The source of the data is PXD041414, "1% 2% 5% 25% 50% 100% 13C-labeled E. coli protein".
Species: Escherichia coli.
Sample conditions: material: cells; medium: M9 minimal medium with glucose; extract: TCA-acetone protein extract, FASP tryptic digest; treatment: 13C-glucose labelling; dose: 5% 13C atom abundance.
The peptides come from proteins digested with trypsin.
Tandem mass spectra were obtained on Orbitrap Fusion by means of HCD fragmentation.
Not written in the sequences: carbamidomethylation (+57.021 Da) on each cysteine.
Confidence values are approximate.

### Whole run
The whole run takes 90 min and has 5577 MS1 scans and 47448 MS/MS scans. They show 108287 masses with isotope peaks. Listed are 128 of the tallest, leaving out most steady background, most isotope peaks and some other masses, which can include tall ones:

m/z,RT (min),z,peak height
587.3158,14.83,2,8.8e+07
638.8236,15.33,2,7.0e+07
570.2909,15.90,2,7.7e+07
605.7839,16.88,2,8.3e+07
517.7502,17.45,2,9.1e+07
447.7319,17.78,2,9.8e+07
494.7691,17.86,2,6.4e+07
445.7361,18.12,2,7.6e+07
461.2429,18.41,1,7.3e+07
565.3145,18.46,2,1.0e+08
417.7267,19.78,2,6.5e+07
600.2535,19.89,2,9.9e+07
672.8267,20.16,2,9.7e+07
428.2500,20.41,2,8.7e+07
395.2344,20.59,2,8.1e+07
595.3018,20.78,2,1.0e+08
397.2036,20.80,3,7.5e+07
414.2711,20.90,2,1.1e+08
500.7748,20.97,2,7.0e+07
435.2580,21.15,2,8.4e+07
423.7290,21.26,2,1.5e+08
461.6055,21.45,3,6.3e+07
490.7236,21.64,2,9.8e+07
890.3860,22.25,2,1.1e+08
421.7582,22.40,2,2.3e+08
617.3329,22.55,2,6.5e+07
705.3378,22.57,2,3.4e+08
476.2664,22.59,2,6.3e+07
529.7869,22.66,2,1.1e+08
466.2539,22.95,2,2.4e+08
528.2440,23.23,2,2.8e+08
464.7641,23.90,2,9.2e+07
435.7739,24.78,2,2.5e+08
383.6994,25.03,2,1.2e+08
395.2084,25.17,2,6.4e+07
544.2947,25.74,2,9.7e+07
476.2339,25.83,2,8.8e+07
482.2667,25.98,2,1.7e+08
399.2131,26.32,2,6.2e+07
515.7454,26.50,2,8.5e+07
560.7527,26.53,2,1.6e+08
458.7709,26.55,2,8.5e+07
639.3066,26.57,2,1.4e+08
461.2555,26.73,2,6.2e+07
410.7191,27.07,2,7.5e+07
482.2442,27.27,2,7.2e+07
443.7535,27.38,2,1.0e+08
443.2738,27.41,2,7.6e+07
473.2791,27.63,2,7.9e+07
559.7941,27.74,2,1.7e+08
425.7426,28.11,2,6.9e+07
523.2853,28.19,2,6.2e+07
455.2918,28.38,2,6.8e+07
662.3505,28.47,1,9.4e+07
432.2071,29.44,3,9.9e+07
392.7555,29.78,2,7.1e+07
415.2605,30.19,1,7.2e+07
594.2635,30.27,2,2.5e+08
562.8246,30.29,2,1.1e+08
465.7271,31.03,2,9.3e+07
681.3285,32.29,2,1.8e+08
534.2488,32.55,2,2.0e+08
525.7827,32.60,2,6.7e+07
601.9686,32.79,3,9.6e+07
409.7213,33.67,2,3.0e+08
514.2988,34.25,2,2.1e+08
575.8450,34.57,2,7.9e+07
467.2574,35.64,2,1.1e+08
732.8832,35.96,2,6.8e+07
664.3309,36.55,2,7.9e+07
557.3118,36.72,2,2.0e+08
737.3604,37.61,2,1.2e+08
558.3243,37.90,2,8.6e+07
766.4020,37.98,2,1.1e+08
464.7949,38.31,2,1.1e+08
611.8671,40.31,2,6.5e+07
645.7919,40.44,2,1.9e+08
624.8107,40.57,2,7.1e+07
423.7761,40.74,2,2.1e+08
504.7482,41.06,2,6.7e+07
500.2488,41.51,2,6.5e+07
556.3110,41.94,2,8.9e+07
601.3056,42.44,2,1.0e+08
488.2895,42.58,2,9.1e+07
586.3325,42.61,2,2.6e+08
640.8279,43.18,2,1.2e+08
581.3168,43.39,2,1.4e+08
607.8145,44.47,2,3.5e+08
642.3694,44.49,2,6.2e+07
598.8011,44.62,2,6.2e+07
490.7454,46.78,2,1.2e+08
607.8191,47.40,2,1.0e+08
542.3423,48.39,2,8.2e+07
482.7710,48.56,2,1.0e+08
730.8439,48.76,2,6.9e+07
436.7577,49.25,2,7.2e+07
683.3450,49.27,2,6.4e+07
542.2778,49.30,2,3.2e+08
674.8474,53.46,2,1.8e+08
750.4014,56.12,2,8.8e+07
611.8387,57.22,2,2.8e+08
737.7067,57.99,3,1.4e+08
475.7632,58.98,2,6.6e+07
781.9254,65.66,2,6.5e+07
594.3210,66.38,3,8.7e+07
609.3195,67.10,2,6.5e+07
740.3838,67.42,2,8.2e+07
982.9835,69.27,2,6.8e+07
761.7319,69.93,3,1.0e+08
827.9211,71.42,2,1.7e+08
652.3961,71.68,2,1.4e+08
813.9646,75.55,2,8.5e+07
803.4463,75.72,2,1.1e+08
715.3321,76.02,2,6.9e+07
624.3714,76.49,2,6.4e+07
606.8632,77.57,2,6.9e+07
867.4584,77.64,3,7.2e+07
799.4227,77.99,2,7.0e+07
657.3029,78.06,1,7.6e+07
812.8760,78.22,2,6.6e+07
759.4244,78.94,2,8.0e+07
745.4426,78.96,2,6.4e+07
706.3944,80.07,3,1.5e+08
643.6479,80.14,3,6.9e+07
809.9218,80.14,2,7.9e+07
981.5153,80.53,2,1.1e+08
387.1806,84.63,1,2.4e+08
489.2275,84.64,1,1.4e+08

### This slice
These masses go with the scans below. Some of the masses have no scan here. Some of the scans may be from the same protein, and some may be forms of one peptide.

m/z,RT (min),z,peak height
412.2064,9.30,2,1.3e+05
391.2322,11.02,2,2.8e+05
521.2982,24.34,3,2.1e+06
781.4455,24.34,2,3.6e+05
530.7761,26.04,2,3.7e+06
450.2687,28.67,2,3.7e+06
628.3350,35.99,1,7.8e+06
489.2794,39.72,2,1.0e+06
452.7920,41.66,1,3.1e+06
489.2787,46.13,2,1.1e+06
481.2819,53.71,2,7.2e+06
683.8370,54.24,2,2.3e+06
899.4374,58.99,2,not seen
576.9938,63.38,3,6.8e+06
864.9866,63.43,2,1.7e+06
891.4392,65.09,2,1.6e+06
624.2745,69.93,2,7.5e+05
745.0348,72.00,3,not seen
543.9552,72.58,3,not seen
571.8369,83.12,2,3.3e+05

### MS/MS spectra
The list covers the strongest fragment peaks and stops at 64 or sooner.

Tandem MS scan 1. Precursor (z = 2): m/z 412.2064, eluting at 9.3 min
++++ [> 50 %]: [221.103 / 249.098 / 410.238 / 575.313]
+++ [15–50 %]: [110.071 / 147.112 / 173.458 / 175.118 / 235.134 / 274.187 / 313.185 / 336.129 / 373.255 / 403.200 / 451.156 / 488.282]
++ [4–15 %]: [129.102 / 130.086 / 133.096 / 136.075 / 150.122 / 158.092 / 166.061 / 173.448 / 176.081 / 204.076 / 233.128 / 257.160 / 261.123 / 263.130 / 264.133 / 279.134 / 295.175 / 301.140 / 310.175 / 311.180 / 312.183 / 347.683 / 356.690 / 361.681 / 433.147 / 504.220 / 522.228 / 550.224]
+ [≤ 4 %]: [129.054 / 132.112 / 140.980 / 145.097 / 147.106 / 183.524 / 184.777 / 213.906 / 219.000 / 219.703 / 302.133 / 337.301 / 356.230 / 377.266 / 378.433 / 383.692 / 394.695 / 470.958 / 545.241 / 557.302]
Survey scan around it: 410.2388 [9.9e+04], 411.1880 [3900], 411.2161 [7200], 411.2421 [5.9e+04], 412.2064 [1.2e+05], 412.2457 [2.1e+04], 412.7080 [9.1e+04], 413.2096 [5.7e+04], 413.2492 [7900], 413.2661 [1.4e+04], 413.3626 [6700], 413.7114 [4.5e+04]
Call: (pyro)-QHSDVVR, probability 99%
Protein: Ketol-acid reductoisomerase (NADP(+)) (ilvC, P05793)
Peak annotations: 110.071 (imm. H); 158.092 (y1-NH3); 175.118 (y1); 221.103 (a2); 249.098 (b2); 257.160 (y2-NH3); 274.187 (y2); 302.133 (int(SDV)); 336.129 (b3); 347.683 (y6-H2O^2); 356.230 (y3-NH3); 356.690 (y6^2); 373.255 (y3); 403.200 (parent-H2O^2); 433.147 (b4-H2O); 451.156 (b4); 488.282 (y4); 522.228 (a5); 550.224 (b5); 557.302 (y5-H2O); 575.313 (y5)

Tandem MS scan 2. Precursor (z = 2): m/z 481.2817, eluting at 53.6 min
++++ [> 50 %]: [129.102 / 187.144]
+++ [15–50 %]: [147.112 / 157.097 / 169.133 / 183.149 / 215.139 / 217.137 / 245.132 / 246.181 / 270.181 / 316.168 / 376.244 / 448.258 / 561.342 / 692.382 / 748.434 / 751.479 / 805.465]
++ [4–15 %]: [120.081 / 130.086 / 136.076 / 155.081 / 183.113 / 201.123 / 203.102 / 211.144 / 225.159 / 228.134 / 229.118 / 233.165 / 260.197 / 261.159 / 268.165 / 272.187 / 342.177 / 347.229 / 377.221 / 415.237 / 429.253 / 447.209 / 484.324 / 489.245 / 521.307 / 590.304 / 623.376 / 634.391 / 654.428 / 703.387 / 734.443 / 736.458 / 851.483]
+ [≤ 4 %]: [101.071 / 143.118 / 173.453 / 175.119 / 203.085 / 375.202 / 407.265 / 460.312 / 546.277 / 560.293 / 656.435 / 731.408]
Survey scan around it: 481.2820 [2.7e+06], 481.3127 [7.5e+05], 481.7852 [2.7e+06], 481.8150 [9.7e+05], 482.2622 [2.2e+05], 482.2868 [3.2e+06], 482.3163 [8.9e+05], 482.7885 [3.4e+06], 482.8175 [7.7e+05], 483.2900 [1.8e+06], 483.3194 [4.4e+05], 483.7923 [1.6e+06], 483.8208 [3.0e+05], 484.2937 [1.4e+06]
Call: GVLMIAMVK, probability 99%
Protein: Ketol-acid reductoisomerase (NADP(+)) (ilvC, P05793)
Peak annotations: 129.102 (a2); 130.086 (y1-NH3); 147.112 (y1); 157.097 (b2); 246.181 (y2); 270.181 (b3); 316.168 (int(MIA)); 377.221 (y3); 415.237 (int(IAMV)); 429.253 (int(LMIA)); 447.209 (int(MIAM)); 448.258 (y4); 561.342 (y5); 692.382 (y6); 805.465 (y7)
Probable second peptide in the scan: TLNLNFIK (2+), giving 215.139 (b2); 260.197 (y2); 407.265 (y3); 521.307 (y4); 634.391 (y5); 748.434 (y6)

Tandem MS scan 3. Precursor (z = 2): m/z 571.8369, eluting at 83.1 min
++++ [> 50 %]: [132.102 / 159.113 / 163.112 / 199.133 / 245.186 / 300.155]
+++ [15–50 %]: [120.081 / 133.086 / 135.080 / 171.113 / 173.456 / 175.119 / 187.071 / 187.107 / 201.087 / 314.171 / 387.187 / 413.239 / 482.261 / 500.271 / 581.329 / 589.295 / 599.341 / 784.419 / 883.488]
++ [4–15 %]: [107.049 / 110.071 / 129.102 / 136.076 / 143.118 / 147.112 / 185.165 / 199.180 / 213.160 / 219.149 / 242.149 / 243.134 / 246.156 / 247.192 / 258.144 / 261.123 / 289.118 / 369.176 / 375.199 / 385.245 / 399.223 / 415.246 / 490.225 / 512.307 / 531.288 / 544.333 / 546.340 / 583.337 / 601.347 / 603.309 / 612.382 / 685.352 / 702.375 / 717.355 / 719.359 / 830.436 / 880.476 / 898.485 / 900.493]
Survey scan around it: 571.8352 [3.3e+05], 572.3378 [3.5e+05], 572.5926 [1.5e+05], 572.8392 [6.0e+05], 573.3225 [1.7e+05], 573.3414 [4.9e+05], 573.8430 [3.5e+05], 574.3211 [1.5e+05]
Call: SVAELVIGELL, probability 99%
Protein: D-3-phosphoglycerate dehydrogenase (serA, P0A9T2)
Peak annotations: 132.102 (y1); 159.113 (a2); 187.107 (b2); 245.186 (y2); 258.144 (b3); 300.155 (int(VAE)); 314.171 (int(AEL)); 369.176 (b4-H2O); 387.187 (b4); 399.223 (int(VIGE)); 413.239 (y4-H2O); 482.261 (b5-H2O); 500.271 (b5); 544.333 (y5); 581.329 (b6-H2O); 599.341 (b6); 880.476 (b9-H2O); 898.485 (b9)

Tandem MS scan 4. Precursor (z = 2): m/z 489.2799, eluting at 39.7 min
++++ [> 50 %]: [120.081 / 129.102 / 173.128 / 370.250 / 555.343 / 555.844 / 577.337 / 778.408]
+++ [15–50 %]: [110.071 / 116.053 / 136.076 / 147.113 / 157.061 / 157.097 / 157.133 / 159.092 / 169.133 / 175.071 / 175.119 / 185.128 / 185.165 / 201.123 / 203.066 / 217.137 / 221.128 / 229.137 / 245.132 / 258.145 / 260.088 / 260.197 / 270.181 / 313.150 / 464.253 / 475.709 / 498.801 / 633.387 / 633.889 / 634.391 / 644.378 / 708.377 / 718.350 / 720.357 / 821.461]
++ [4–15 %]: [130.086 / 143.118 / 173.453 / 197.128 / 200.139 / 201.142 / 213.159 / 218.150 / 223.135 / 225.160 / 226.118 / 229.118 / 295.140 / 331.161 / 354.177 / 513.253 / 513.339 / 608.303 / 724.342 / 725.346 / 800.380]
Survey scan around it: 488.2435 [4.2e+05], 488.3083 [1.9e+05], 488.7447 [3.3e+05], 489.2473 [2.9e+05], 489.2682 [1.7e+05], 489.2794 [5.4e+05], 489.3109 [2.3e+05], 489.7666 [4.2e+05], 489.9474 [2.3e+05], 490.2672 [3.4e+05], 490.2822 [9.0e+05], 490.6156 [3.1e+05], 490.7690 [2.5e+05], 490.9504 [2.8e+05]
Against scan 2, the neutral mass is about 16.00 Da heavier. Recurring here: that scan's b2, b3 and y1. Shifted by that mass: scan 2's y4 to 464.253, y5 to 577.337, y6 to 708.377, y7 to 821.461.
Call: GVLMIAM(ox)VK, probability 99%
Protein: Ketol-acid reductoisomerase (NADP(+)) (ilvC, P05793)
Peak annotations: 129.102 (a2); 130.086 (y1-NH3); 147.113 (y1); 157.097 (b2); 270.181 (b3); 464.253 (y4); 513.339 (y5-CH4SO); 577.337 (y5); 644.378 (y6-CH4SO); 708.377 (y6); 821.461 (y7)

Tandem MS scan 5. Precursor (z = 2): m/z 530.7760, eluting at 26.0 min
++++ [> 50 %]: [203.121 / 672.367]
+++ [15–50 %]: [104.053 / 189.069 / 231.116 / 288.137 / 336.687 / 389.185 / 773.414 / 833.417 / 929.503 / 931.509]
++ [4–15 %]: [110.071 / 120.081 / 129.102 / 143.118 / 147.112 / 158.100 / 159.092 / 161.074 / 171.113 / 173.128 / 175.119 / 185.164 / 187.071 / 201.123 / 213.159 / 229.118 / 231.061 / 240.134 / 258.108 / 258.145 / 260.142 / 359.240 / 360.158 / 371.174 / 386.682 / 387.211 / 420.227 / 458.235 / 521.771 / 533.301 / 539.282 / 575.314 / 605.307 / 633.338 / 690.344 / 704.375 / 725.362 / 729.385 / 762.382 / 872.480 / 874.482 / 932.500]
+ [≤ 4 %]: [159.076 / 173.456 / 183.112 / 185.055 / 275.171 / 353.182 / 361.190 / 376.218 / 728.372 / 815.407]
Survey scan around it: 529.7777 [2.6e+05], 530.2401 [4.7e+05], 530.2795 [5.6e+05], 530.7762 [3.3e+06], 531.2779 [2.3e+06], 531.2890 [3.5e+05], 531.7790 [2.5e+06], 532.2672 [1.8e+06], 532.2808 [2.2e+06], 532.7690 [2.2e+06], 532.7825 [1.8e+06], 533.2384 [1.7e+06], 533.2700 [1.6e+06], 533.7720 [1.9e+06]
Call: MGVTPSEALR, probability 99%
Protein: Antitoxin RelB (relB, P0C079)
Peak annotations: 104.053 (imm. M); 161.074 (a2); 173.128 (int(VT-CO)); 175.119 (y1); 183.112 (int(VT-H2O)); 189.069 (b2); 201.123 (int(VT)); 240.134 (int(GVT-H2O)); 258.145 (int(GVT)); 260.142 (a3); 288.137 (b3); 336.687 (y6^2); 359.240 (y3); 361.190 (a4); 371.174 (b4-H2O); 387.211 (y7^2); 389.185 (b4); 521.771 (parent-H2O^2); 575.314 (y5); 672.367 (y6); 773.414 (y7); 872.480 (y8); 929.503 (y9)

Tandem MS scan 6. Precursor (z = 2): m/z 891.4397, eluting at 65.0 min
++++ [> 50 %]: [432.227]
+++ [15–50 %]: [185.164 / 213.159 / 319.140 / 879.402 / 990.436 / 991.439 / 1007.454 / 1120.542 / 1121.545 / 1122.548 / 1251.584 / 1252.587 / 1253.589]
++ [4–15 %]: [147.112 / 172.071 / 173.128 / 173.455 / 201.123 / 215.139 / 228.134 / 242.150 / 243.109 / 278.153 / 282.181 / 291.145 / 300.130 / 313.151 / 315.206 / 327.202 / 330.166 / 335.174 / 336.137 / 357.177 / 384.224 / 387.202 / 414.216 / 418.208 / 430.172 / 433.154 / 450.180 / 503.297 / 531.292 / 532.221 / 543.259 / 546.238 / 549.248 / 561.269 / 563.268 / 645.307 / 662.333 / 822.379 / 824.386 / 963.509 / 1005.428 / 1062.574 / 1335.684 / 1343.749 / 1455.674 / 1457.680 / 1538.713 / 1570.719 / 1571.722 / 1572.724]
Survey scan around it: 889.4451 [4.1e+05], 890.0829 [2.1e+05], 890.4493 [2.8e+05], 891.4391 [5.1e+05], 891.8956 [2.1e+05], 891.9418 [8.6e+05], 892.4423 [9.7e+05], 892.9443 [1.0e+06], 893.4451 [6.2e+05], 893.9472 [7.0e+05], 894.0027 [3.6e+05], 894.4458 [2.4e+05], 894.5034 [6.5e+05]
Call: VINGFMIQGGGFEPGMK, probability 99%
Protein: Peptidyl-prolyl cis-trans isomerase B (ppiB, P23869)
Peak annotations: 147.112 (y1); 172.071 (int(NG)); 185.164 (a2); 213.159 (b2); 228.134 (int(IN)); 242.150 (int(IQ)); 243.109 (int(QGG)); 278.153 (y2); 300.130 (int(QGGG)); 319.140 (int(NGF)); 327.202 (b3); 335.174 (y3); 336.137 (int(GFM)); 384.224 (b4); 414.216 (y4-H2O); 432.227 (y4); 450.180 (int(NGFM)); 503.297 (a5); 531.292 (b5); 543.259 (y5-H2O); 561.269 (y5); 645.307 (b6-NH3); 662.333 (b6); 822.379 (y8); 879.402 (y9); 990.436 (y10-NH3); 991.439 (y10-NH3+i); 1007.454 (y10); 1120.542 (y11); 1121.545 (y11+i); 1122.548 (y11+2i); 1251.584 (y12); 1252.587 (y12+i); 1253.589 (y12+2i); 1455.674 (y14)

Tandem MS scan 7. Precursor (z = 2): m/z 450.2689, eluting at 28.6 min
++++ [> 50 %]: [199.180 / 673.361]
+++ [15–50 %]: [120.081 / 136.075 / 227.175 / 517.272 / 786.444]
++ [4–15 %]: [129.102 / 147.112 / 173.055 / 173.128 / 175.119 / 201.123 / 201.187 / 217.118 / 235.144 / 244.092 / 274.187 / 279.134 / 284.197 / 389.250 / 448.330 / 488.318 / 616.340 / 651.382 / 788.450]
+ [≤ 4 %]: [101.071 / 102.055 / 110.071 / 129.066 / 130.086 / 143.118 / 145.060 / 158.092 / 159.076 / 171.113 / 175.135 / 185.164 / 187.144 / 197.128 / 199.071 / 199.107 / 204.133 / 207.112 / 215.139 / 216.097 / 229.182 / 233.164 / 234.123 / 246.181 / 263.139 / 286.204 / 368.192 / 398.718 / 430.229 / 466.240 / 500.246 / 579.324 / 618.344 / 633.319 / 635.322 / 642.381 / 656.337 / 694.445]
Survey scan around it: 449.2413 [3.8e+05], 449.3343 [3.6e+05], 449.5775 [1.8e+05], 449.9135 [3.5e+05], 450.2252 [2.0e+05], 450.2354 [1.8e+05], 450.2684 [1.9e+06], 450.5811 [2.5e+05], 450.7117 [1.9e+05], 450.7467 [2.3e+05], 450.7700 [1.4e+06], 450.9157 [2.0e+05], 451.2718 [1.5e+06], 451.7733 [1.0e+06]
Call: LLGVNEVR, probability 99%
Protein: GTP cyclohydrolase-2 (ribA, P0A7I8)
Peak annotations: 102.055 (imm. E); 143.118 (int(LG-CO)); 158.092 (y1-NH3); 171.113 (int(LG)); 175.119 (y1); 199.180 (a2); 216.097 (int(NE-CO)); 227.175 (b2); 244.092 (int(NE)); 274.187 (y2); 284.197 (b3); 500.246 (y4-NH3); 517.272 (y4); 616.340 (y5); 656.337 (y6-NH3); 673.361 (y6); 786.444 (y7)

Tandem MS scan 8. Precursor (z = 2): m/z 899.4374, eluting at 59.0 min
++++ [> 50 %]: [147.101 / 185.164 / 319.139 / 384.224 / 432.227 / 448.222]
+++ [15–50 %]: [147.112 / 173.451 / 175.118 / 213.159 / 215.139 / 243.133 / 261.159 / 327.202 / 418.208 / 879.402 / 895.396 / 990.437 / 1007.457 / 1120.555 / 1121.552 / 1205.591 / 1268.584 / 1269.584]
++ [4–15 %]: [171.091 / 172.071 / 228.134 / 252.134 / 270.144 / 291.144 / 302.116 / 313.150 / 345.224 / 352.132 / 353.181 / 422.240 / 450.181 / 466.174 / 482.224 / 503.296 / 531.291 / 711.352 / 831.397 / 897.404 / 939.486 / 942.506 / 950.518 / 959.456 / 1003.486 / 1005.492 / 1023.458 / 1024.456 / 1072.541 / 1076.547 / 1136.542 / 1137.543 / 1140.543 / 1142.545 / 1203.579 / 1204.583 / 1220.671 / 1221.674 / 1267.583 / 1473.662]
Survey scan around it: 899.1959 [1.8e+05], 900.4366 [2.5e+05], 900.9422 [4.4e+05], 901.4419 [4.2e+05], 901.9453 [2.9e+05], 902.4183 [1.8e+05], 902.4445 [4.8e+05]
Compared with scan 6, this peptide measures about 16.00 Da heavier. The peaks in common include that scan's b2, b3, b4, b5, y1, y4, y9 and y10. Shifted by that mass: scan 6's y12 to 1267.583.
Call: VINGFM(ox)IQGGGFEPGMK, probability 99%
Protein: Peptidyl-prolyl cis-trans isomerase B (ppiB, P23869)
Peak annotations: 147.112 (y1); 172.071 (int(GGG)); 185.164 (a2); 213.159 (b2); 319.139 (int(NGF)); 327.202 (b3); 352.132 (int(GFM(ox))); 384.224 (b4); 432.227 (y4); 466.174 (int(NGFM(ox))); 503.296 (a5); 531.291 (b5); 879.402 (y9); 959.456 (b9-NH3); 990.437 (y10-NH3); 1007.457 (y10); 1203.579 (y12-CH4SO); 1204.583 (y12-CH4SO+i); 1267.583 (y12); 1268.584 (y12+i); 1269.584 (y12+2i)

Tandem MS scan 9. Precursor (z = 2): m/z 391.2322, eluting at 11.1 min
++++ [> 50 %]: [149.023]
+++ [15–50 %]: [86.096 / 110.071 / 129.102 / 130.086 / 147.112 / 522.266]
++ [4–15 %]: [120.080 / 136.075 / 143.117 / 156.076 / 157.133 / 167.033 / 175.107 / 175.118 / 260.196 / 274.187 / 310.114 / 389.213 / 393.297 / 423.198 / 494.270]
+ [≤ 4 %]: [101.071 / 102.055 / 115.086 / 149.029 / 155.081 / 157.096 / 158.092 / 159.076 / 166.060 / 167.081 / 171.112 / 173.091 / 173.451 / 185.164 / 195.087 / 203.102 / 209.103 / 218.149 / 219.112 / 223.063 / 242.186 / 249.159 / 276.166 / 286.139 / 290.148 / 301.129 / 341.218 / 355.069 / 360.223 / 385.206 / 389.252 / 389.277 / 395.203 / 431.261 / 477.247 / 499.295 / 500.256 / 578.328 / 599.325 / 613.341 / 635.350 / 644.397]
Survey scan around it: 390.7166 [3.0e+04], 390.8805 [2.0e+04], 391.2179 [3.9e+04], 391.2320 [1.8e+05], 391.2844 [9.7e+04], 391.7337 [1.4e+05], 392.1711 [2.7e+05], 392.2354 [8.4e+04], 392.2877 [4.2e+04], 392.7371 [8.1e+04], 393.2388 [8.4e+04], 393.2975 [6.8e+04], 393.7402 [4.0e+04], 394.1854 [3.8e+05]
Call: HGDIVIK, probability 99%
Protein: Peptidyl-prolyl cis-trans isomerase B (ppiB, P23869)
Peak annotations: 86.096 (imm. L/I); 110.071 (imm. H); 129.102 (y1-H2O); 130.086 (y1-NH3); 147.112 (y1); 195.087 (b2); 242.186 (y2-H2O); 260.196 (y2); 286.139 (int(GDI)); 310.114 (b3); 385.206 (int(GDIV)); 395.203 (a4); 423.198 (b4); 494.270 (a5); 522.266 (b5); 635.350 (b6); 644.397 (y6)

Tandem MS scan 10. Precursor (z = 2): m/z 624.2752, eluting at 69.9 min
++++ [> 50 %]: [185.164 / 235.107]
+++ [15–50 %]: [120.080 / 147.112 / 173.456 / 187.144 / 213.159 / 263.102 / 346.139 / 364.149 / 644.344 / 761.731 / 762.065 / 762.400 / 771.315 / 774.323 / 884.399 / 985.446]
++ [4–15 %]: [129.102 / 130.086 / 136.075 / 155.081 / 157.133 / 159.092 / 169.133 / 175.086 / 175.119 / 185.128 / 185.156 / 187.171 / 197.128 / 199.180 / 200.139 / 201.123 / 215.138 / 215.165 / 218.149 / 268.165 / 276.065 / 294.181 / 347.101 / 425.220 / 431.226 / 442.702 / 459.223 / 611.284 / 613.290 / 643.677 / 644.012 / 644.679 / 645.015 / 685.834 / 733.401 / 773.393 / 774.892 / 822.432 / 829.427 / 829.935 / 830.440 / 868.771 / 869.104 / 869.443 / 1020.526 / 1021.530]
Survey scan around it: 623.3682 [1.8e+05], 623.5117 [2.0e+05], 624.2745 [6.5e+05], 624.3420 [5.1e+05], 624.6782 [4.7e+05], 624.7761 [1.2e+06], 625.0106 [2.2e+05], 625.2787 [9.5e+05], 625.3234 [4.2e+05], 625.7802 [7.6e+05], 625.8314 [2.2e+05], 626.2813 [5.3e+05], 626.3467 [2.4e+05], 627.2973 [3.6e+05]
Call: DFTLCADMFK, probability 99%
Protein: GTP cyclohydrolase-2 (ribA, P0A7I8)
Peak annotations: 120.080 (imm. F); 129.102 (y1-H2O); 130.086 (y1-NH3); 147.112 (y1); 235.107 (a2); 263.102 (b2); 294.181 (y2); 346.139 (b3-H2O); 347.101 (int(CAD)); 364.149 (b3); 425.220 (y3); 442.702 (y7^2); 459.223 (b4-H2O); 611.284 (y5); 771.315 (y6); 884.399 (y7); 985.446 (y8)

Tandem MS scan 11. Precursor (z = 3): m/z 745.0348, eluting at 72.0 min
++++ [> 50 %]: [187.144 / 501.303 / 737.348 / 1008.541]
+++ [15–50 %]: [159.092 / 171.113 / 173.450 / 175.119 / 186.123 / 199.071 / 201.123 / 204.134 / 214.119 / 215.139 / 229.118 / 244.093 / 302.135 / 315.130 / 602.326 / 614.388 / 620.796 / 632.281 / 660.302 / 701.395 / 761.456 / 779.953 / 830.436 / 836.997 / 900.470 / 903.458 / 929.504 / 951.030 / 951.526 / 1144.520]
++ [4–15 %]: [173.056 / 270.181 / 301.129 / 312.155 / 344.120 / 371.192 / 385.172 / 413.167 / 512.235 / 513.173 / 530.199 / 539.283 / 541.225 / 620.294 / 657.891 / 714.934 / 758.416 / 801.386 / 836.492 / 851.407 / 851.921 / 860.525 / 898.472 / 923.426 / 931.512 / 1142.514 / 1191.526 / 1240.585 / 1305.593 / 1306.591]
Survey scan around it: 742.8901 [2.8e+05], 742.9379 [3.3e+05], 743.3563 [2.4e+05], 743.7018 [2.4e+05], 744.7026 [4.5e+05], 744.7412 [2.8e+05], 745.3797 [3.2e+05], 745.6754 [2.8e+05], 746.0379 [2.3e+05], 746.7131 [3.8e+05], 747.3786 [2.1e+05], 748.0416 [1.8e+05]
Call: DGAALGYSHGFN(deam)IVEVGEQIR, probability 90%
Protein: Ketol-acid reductoisomerase (NADP(+)) (ilvC, P05793)
Peak annotations: 173.056 (b2); 175.119 (y1); 244.093 (b3); 315.130 (b4); 602.326 (y5); 701.395 (y6); 830.436 (y7); 929.504 (y8)

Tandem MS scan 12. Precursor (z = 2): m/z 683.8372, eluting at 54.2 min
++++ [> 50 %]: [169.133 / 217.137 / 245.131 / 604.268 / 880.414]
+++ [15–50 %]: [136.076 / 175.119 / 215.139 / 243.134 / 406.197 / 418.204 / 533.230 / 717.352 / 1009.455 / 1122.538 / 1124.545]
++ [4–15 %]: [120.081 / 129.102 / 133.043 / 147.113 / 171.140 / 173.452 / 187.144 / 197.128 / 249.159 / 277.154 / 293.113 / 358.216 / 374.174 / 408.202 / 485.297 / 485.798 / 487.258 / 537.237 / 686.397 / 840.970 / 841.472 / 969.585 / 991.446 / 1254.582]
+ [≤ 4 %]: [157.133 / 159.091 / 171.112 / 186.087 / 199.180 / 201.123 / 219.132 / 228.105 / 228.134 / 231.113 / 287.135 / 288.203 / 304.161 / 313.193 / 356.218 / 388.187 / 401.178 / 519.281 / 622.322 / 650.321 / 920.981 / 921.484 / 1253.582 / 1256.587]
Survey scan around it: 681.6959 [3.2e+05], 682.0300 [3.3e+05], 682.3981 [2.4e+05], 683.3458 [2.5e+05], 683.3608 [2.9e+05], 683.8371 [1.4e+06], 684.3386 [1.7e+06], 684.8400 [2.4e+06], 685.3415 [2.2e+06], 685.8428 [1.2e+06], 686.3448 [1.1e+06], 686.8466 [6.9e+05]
Call: LMLEYIADNER, probability 99%
Protein: Antitoxin RelB (relB, P0C079)
Peak annotations: 136.076 (imm. Y); 175.119 (y1); 215.139 (int(LE-CO)); 217.137 (a2); 243.134 (int(LE)); 245.131 (b2); 249.159 (int(YI-CO)); 277.154 (int(YI)); 287.135 (y2-NH3); 293.113 (int(EY)); 304.161 (y2); 358.216 (b3); 374.174 (int(MLE)); 388.187 (int(LEY-H2O)); 401.178 (y3-NH3); 406.197 (int(LEY)); 418.204 (y3); 487.258 (b4); 519.281 (int(LEYI)); 533.230 (y4); 537.237 (int(MLEY)); 604.268 (y5); 622.322 (a5); 650.321 (b5); 717.352 (y6); 880.414 (y7); 991.446 (y8-H2O); 1009.455 (y8); 1122.538 (y9); 1253.582 (y10); 1254.582 (y10+i)

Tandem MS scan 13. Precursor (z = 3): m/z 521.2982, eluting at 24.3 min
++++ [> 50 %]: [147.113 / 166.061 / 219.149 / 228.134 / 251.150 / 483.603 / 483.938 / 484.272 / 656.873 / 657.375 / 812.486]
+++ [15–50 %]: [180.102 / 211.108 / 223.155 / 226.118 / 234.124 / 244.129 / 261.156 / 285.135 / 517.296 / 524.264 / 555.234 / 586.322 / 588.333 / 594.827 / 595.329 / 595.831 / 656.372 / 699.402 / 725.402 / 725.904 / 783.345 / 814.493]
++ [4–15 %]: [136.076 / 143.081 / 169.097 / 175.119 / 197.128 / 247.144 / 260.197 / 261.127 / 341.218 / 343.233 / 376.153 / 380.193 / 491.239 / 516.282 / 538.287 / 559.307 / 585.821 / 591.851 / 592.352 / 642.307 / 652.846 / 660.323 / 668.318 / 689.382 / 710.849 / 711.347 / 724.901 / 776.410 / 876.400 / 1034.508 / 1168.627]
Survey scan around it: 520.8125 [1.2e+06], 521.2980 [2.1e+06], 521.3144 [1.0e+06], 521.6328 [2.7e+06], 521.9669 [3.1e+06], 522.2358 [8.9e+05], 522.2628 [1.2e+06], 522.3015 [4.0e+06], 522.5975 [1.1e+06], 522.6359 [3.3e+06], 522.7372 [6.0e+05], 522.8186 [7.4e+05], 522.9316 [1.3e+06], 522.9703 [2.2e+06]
Call: IHENRPGVLTALNK, probability 99%
Protein: D-3-phosphoglycerate dehydrogenase (serA, P0A9T2)
Peak annotations: 147.113 (y1); 223.155 (a2); 244.129 (y2-NH3); 251.150 (b2); 261.156 (y2); 380.193 (b3); 483.603 (y13^3); 483.938 (y13^3+i); 484.272 (y13^3+2i); 559.307 (b10^2); 585.821 (b11-H2O^2); 591.851 (y11^2); 592.352 (y11^2+i); 594.827 (b11^2); 595.329 (b11^2+i); 595.831 (b11^2+2i); 656.372 (y12^2); 656.873 (y12^2+i); 657.375 (y12^2+2i); 724.901 (y13^2); 725.402 (y13^2+i); 725.904 (y13^2+2i)

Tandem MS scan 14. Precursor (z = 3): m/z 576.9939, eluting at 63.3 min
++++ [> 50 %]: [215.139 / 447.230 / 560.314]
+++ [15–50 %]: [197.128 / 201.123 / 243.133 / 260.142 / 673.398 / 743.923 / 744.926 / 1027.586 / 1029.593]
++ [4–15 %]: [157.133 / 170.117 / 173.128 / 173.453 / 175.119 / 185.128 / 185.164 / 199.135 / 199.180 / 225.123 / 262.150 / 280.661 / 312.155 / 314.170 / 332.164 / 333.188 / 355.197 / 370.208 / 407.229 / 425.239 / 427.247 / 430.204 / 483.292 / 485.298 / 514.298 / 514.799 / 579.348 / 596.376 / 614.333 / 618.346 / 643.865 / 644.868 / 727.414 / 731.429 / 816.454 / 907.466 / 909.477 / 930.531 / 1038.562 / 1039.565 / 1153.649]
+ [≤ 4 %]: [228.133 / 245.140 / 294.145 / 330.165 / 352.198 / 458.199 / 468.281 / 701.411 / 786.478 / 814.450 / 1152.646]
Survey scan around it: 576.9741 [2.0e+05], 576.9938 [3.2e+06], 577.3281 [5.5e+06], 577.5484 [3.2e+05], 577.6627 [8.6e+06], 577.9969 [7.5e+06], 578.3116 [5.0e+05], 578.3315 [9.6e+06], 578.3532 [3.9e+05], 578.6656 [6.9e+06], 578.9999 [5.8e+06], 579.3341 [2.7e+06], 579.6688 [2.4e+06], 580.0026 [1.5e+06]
Call: EISLMKPGSLLINASR, probability 99%
Protein: D-3-phosphoglycerate dehydrogenase (serA, P0A9T2)
Peak annotations: 173.128 (int(IS-CO)); 175.119 (y1); 201.123 (int(IS)); 215.139 (a2); 225.123 (b2-H2O); 228.133 (int(IN)); 243.133 (b2); 260.142 (int(MK)); 262.150 (y2); 280.661 (y5^2); 312.155 (b3-H2O); 330.165 (b3); 332.164 (int(SLM)); 333.188 (y3); 355.197 (int(PGSL)); 370.208 (int(KPGS)); 425.239 (b4-H2O); 430.204 (y4-NH3); 447.230 (y4); 468.281 (int(PGSLL)); 514.298 (y10^2); 560.314 (y5); 643.865 (y12^2); 673.398 (y6); 743.923 (y14^2); 786.478 (y7); 930.531 (y9); 1027.586 (y10); 1038.562 (b10-H2O); 1039.565 (b10-H2O+i)

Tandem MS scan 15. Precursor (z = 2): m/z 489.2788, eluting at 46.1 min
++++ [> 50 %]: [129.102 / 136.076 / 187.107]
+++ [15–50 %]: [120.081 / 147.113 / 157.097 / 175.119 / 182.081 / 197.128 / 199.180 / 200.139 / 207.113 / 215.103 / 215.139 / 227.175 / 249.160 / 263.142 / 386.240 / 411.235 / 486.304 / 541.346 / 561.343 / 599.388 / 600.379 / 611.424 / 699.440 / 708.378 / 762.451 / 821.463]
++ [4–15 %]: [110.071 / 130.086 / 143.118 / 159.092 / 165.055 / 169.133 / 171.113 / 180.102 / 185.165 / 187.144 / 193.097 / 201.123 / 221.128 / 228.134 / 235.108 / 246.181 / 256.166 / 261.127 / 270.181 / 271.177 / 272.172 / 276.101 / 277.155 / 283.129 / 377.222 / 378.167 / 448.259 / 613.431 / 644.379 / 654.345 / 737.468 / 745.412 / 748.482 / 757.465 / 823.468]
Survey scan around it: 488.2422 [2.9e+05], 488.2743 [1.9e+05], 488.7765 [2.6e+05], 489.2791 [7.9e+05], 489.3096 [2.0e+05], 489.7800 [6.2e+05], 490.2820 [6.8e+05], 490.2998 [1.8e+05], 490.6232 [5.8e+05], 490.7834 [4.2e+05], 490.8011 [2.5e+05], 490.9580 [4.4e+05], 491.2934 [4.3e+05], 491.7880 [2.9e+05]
Same precursor as scan 4, but 6 min later. A modification may sit on another residue here, which would move the fragments between the two sites. The peaks in common include that scan's b2, b3, y1, y6 and y7.
Call: GVLM(ox)IAMVK, probability 99%
Protein: Ketol-acid reductoisomerase (NADP(+)) (ilvC, P05793)
Peak annotations: 129.102 (a2); 130.086 (y1-NH3); 147.113 (y1); 157.097 (b2); 246.181 (y2); 270.181 (b3); 377.222 (y3); 411.235 (y7^2); 448.259 (y4); 561.343 (y5); 644.379 (y6-CH4SO); 708.378 (y6); 757.465 (y7-CH4SO); 821.463 (y7)
Probable second peptide in the scan: DVYLTIPR (2+), giving 175.119 (y1); 215.103 (b2); 272.172 (y2); 378.167 (b3); 486.304 (y4); 599.388 (y5); 762.451 (y6)

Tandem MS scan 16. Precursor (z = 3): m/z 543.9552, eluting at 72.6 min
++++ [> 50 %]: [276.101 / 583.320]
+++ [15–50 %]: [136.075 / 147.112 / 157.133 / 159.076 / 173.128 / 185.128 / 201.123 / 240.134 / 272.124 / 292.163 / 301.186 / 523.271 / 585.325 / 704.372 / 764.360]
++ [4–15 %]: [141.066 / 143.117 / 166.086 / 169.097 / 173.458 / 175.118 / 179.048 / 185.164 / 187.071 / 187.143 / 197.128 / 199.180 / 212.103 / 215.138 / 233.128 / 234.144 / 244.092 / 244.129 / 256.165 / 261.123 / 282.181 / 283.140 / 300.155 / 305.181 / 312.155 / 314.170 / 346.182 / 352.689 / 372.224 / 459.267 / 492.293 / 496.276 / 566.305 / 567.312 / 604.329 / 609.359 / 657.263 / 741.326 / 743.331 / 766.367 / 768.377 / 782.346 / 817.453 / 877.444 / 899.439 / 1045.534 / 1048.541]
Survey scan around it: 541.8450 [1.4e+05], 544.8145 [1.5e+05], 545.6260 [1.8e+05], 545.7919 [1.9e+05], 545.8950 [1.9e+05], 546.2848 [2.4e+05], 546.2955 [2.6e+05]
Call: GTVVDIPALCDALASK, probability 99%
Protein: D-3-phosphoglycerate dehydrogenase (serA, P0A9T2)
Peak annotations: 141.066 (b2-H2O); 147.112 (y1); 159.076 (b2); 201.123 (y4-NH3^2); 234.144 (y2); 240.134 (b3-H2O); 256.165 (int(ALA)); 282.181 (int(IPA)); 300.155 (int(DAL)); 305.181 (y3); 314.170 (int(VVD)); 523.271 (y10^2); 567.312 (b6-H2O); 585.325 (b6); 604.329 (y6); 764.360 (y7); 877.444 (y8); 1045.534 (y10)

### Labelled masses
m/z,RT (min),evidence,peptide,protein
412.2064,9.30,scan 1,(pyro)-QHSDVVR,ilvC
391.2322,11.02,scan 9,HGDIVIK,ppiB
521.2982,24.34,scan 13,IHENRPGVLTALNK,serA
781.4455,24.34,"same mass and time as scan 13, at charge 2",IHENRPGVLTALNK,serA
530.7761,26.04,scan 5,MGVTPSEALR,relB
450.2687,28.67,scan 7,LLGVNEVR,ribA
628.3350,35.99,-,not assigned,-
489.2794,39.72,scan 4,GVLMIAM(ox)VK,ilvC
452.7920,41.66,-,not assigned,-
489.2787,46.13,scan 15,GVLM(ox)IAMVK,ilvC
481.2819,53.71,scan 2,GVLMIAMVK,ilvC
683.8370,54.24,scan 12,LMLEYIADNER,relB
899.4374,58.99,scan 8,VINGFM(ox)IQGGGFEPGMK,ppiB
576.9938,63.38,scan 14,EISLMKPGSLLINASR,serA
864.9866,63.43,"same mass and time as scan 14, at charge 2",EISLMKPGSLLINASR,serA
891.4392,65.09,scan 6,VINGFMIQGGGFEPGMK,ppiB
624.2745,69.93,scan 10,DFTLCADMFK,ribA
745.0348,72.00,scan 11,DGAALGYSHGFN(deam)IVEVGEQIR,ilvC
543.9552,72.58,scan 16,GTVVDIPALCDALASK,serA
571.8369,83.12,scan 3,SVAELVIGELL,serA

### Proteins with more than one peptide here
- Scans 1, 2, 4, 11 and 15: 3 peptides of Ketol-acid reductoisomerase (NADP(+)) (ilvC, P05793). These scans cover residues 110-116, 124-144 and 358-366 of its 491 residues.
- Scans 3, 13, 14 and 16: 4 peptides of D-3-phosphoglycerate dehydrogenase (serA, P0A9T2). These scans cover residues 111-121, 225-256 and 343-356 of its 410 residues.
- Scans 5 and 12: 2 peptides of Antitoxin RelB (relB, P0C079). These scans cover residues 23-43 of its 79 residues.
- Scans 6, 8 and 9: 2 peptides of Peptidyl-prolyl cis-trans isomerase B (ppiB, P23869). These scans cover residues 8-14 and 44-60 of its 164 residues.
- Scans 7 and 10: 2 peptides of GTP cyclohydrolase-2 (ribA, P0A7I8). These scans cover residues 129-146 of its 196 residues.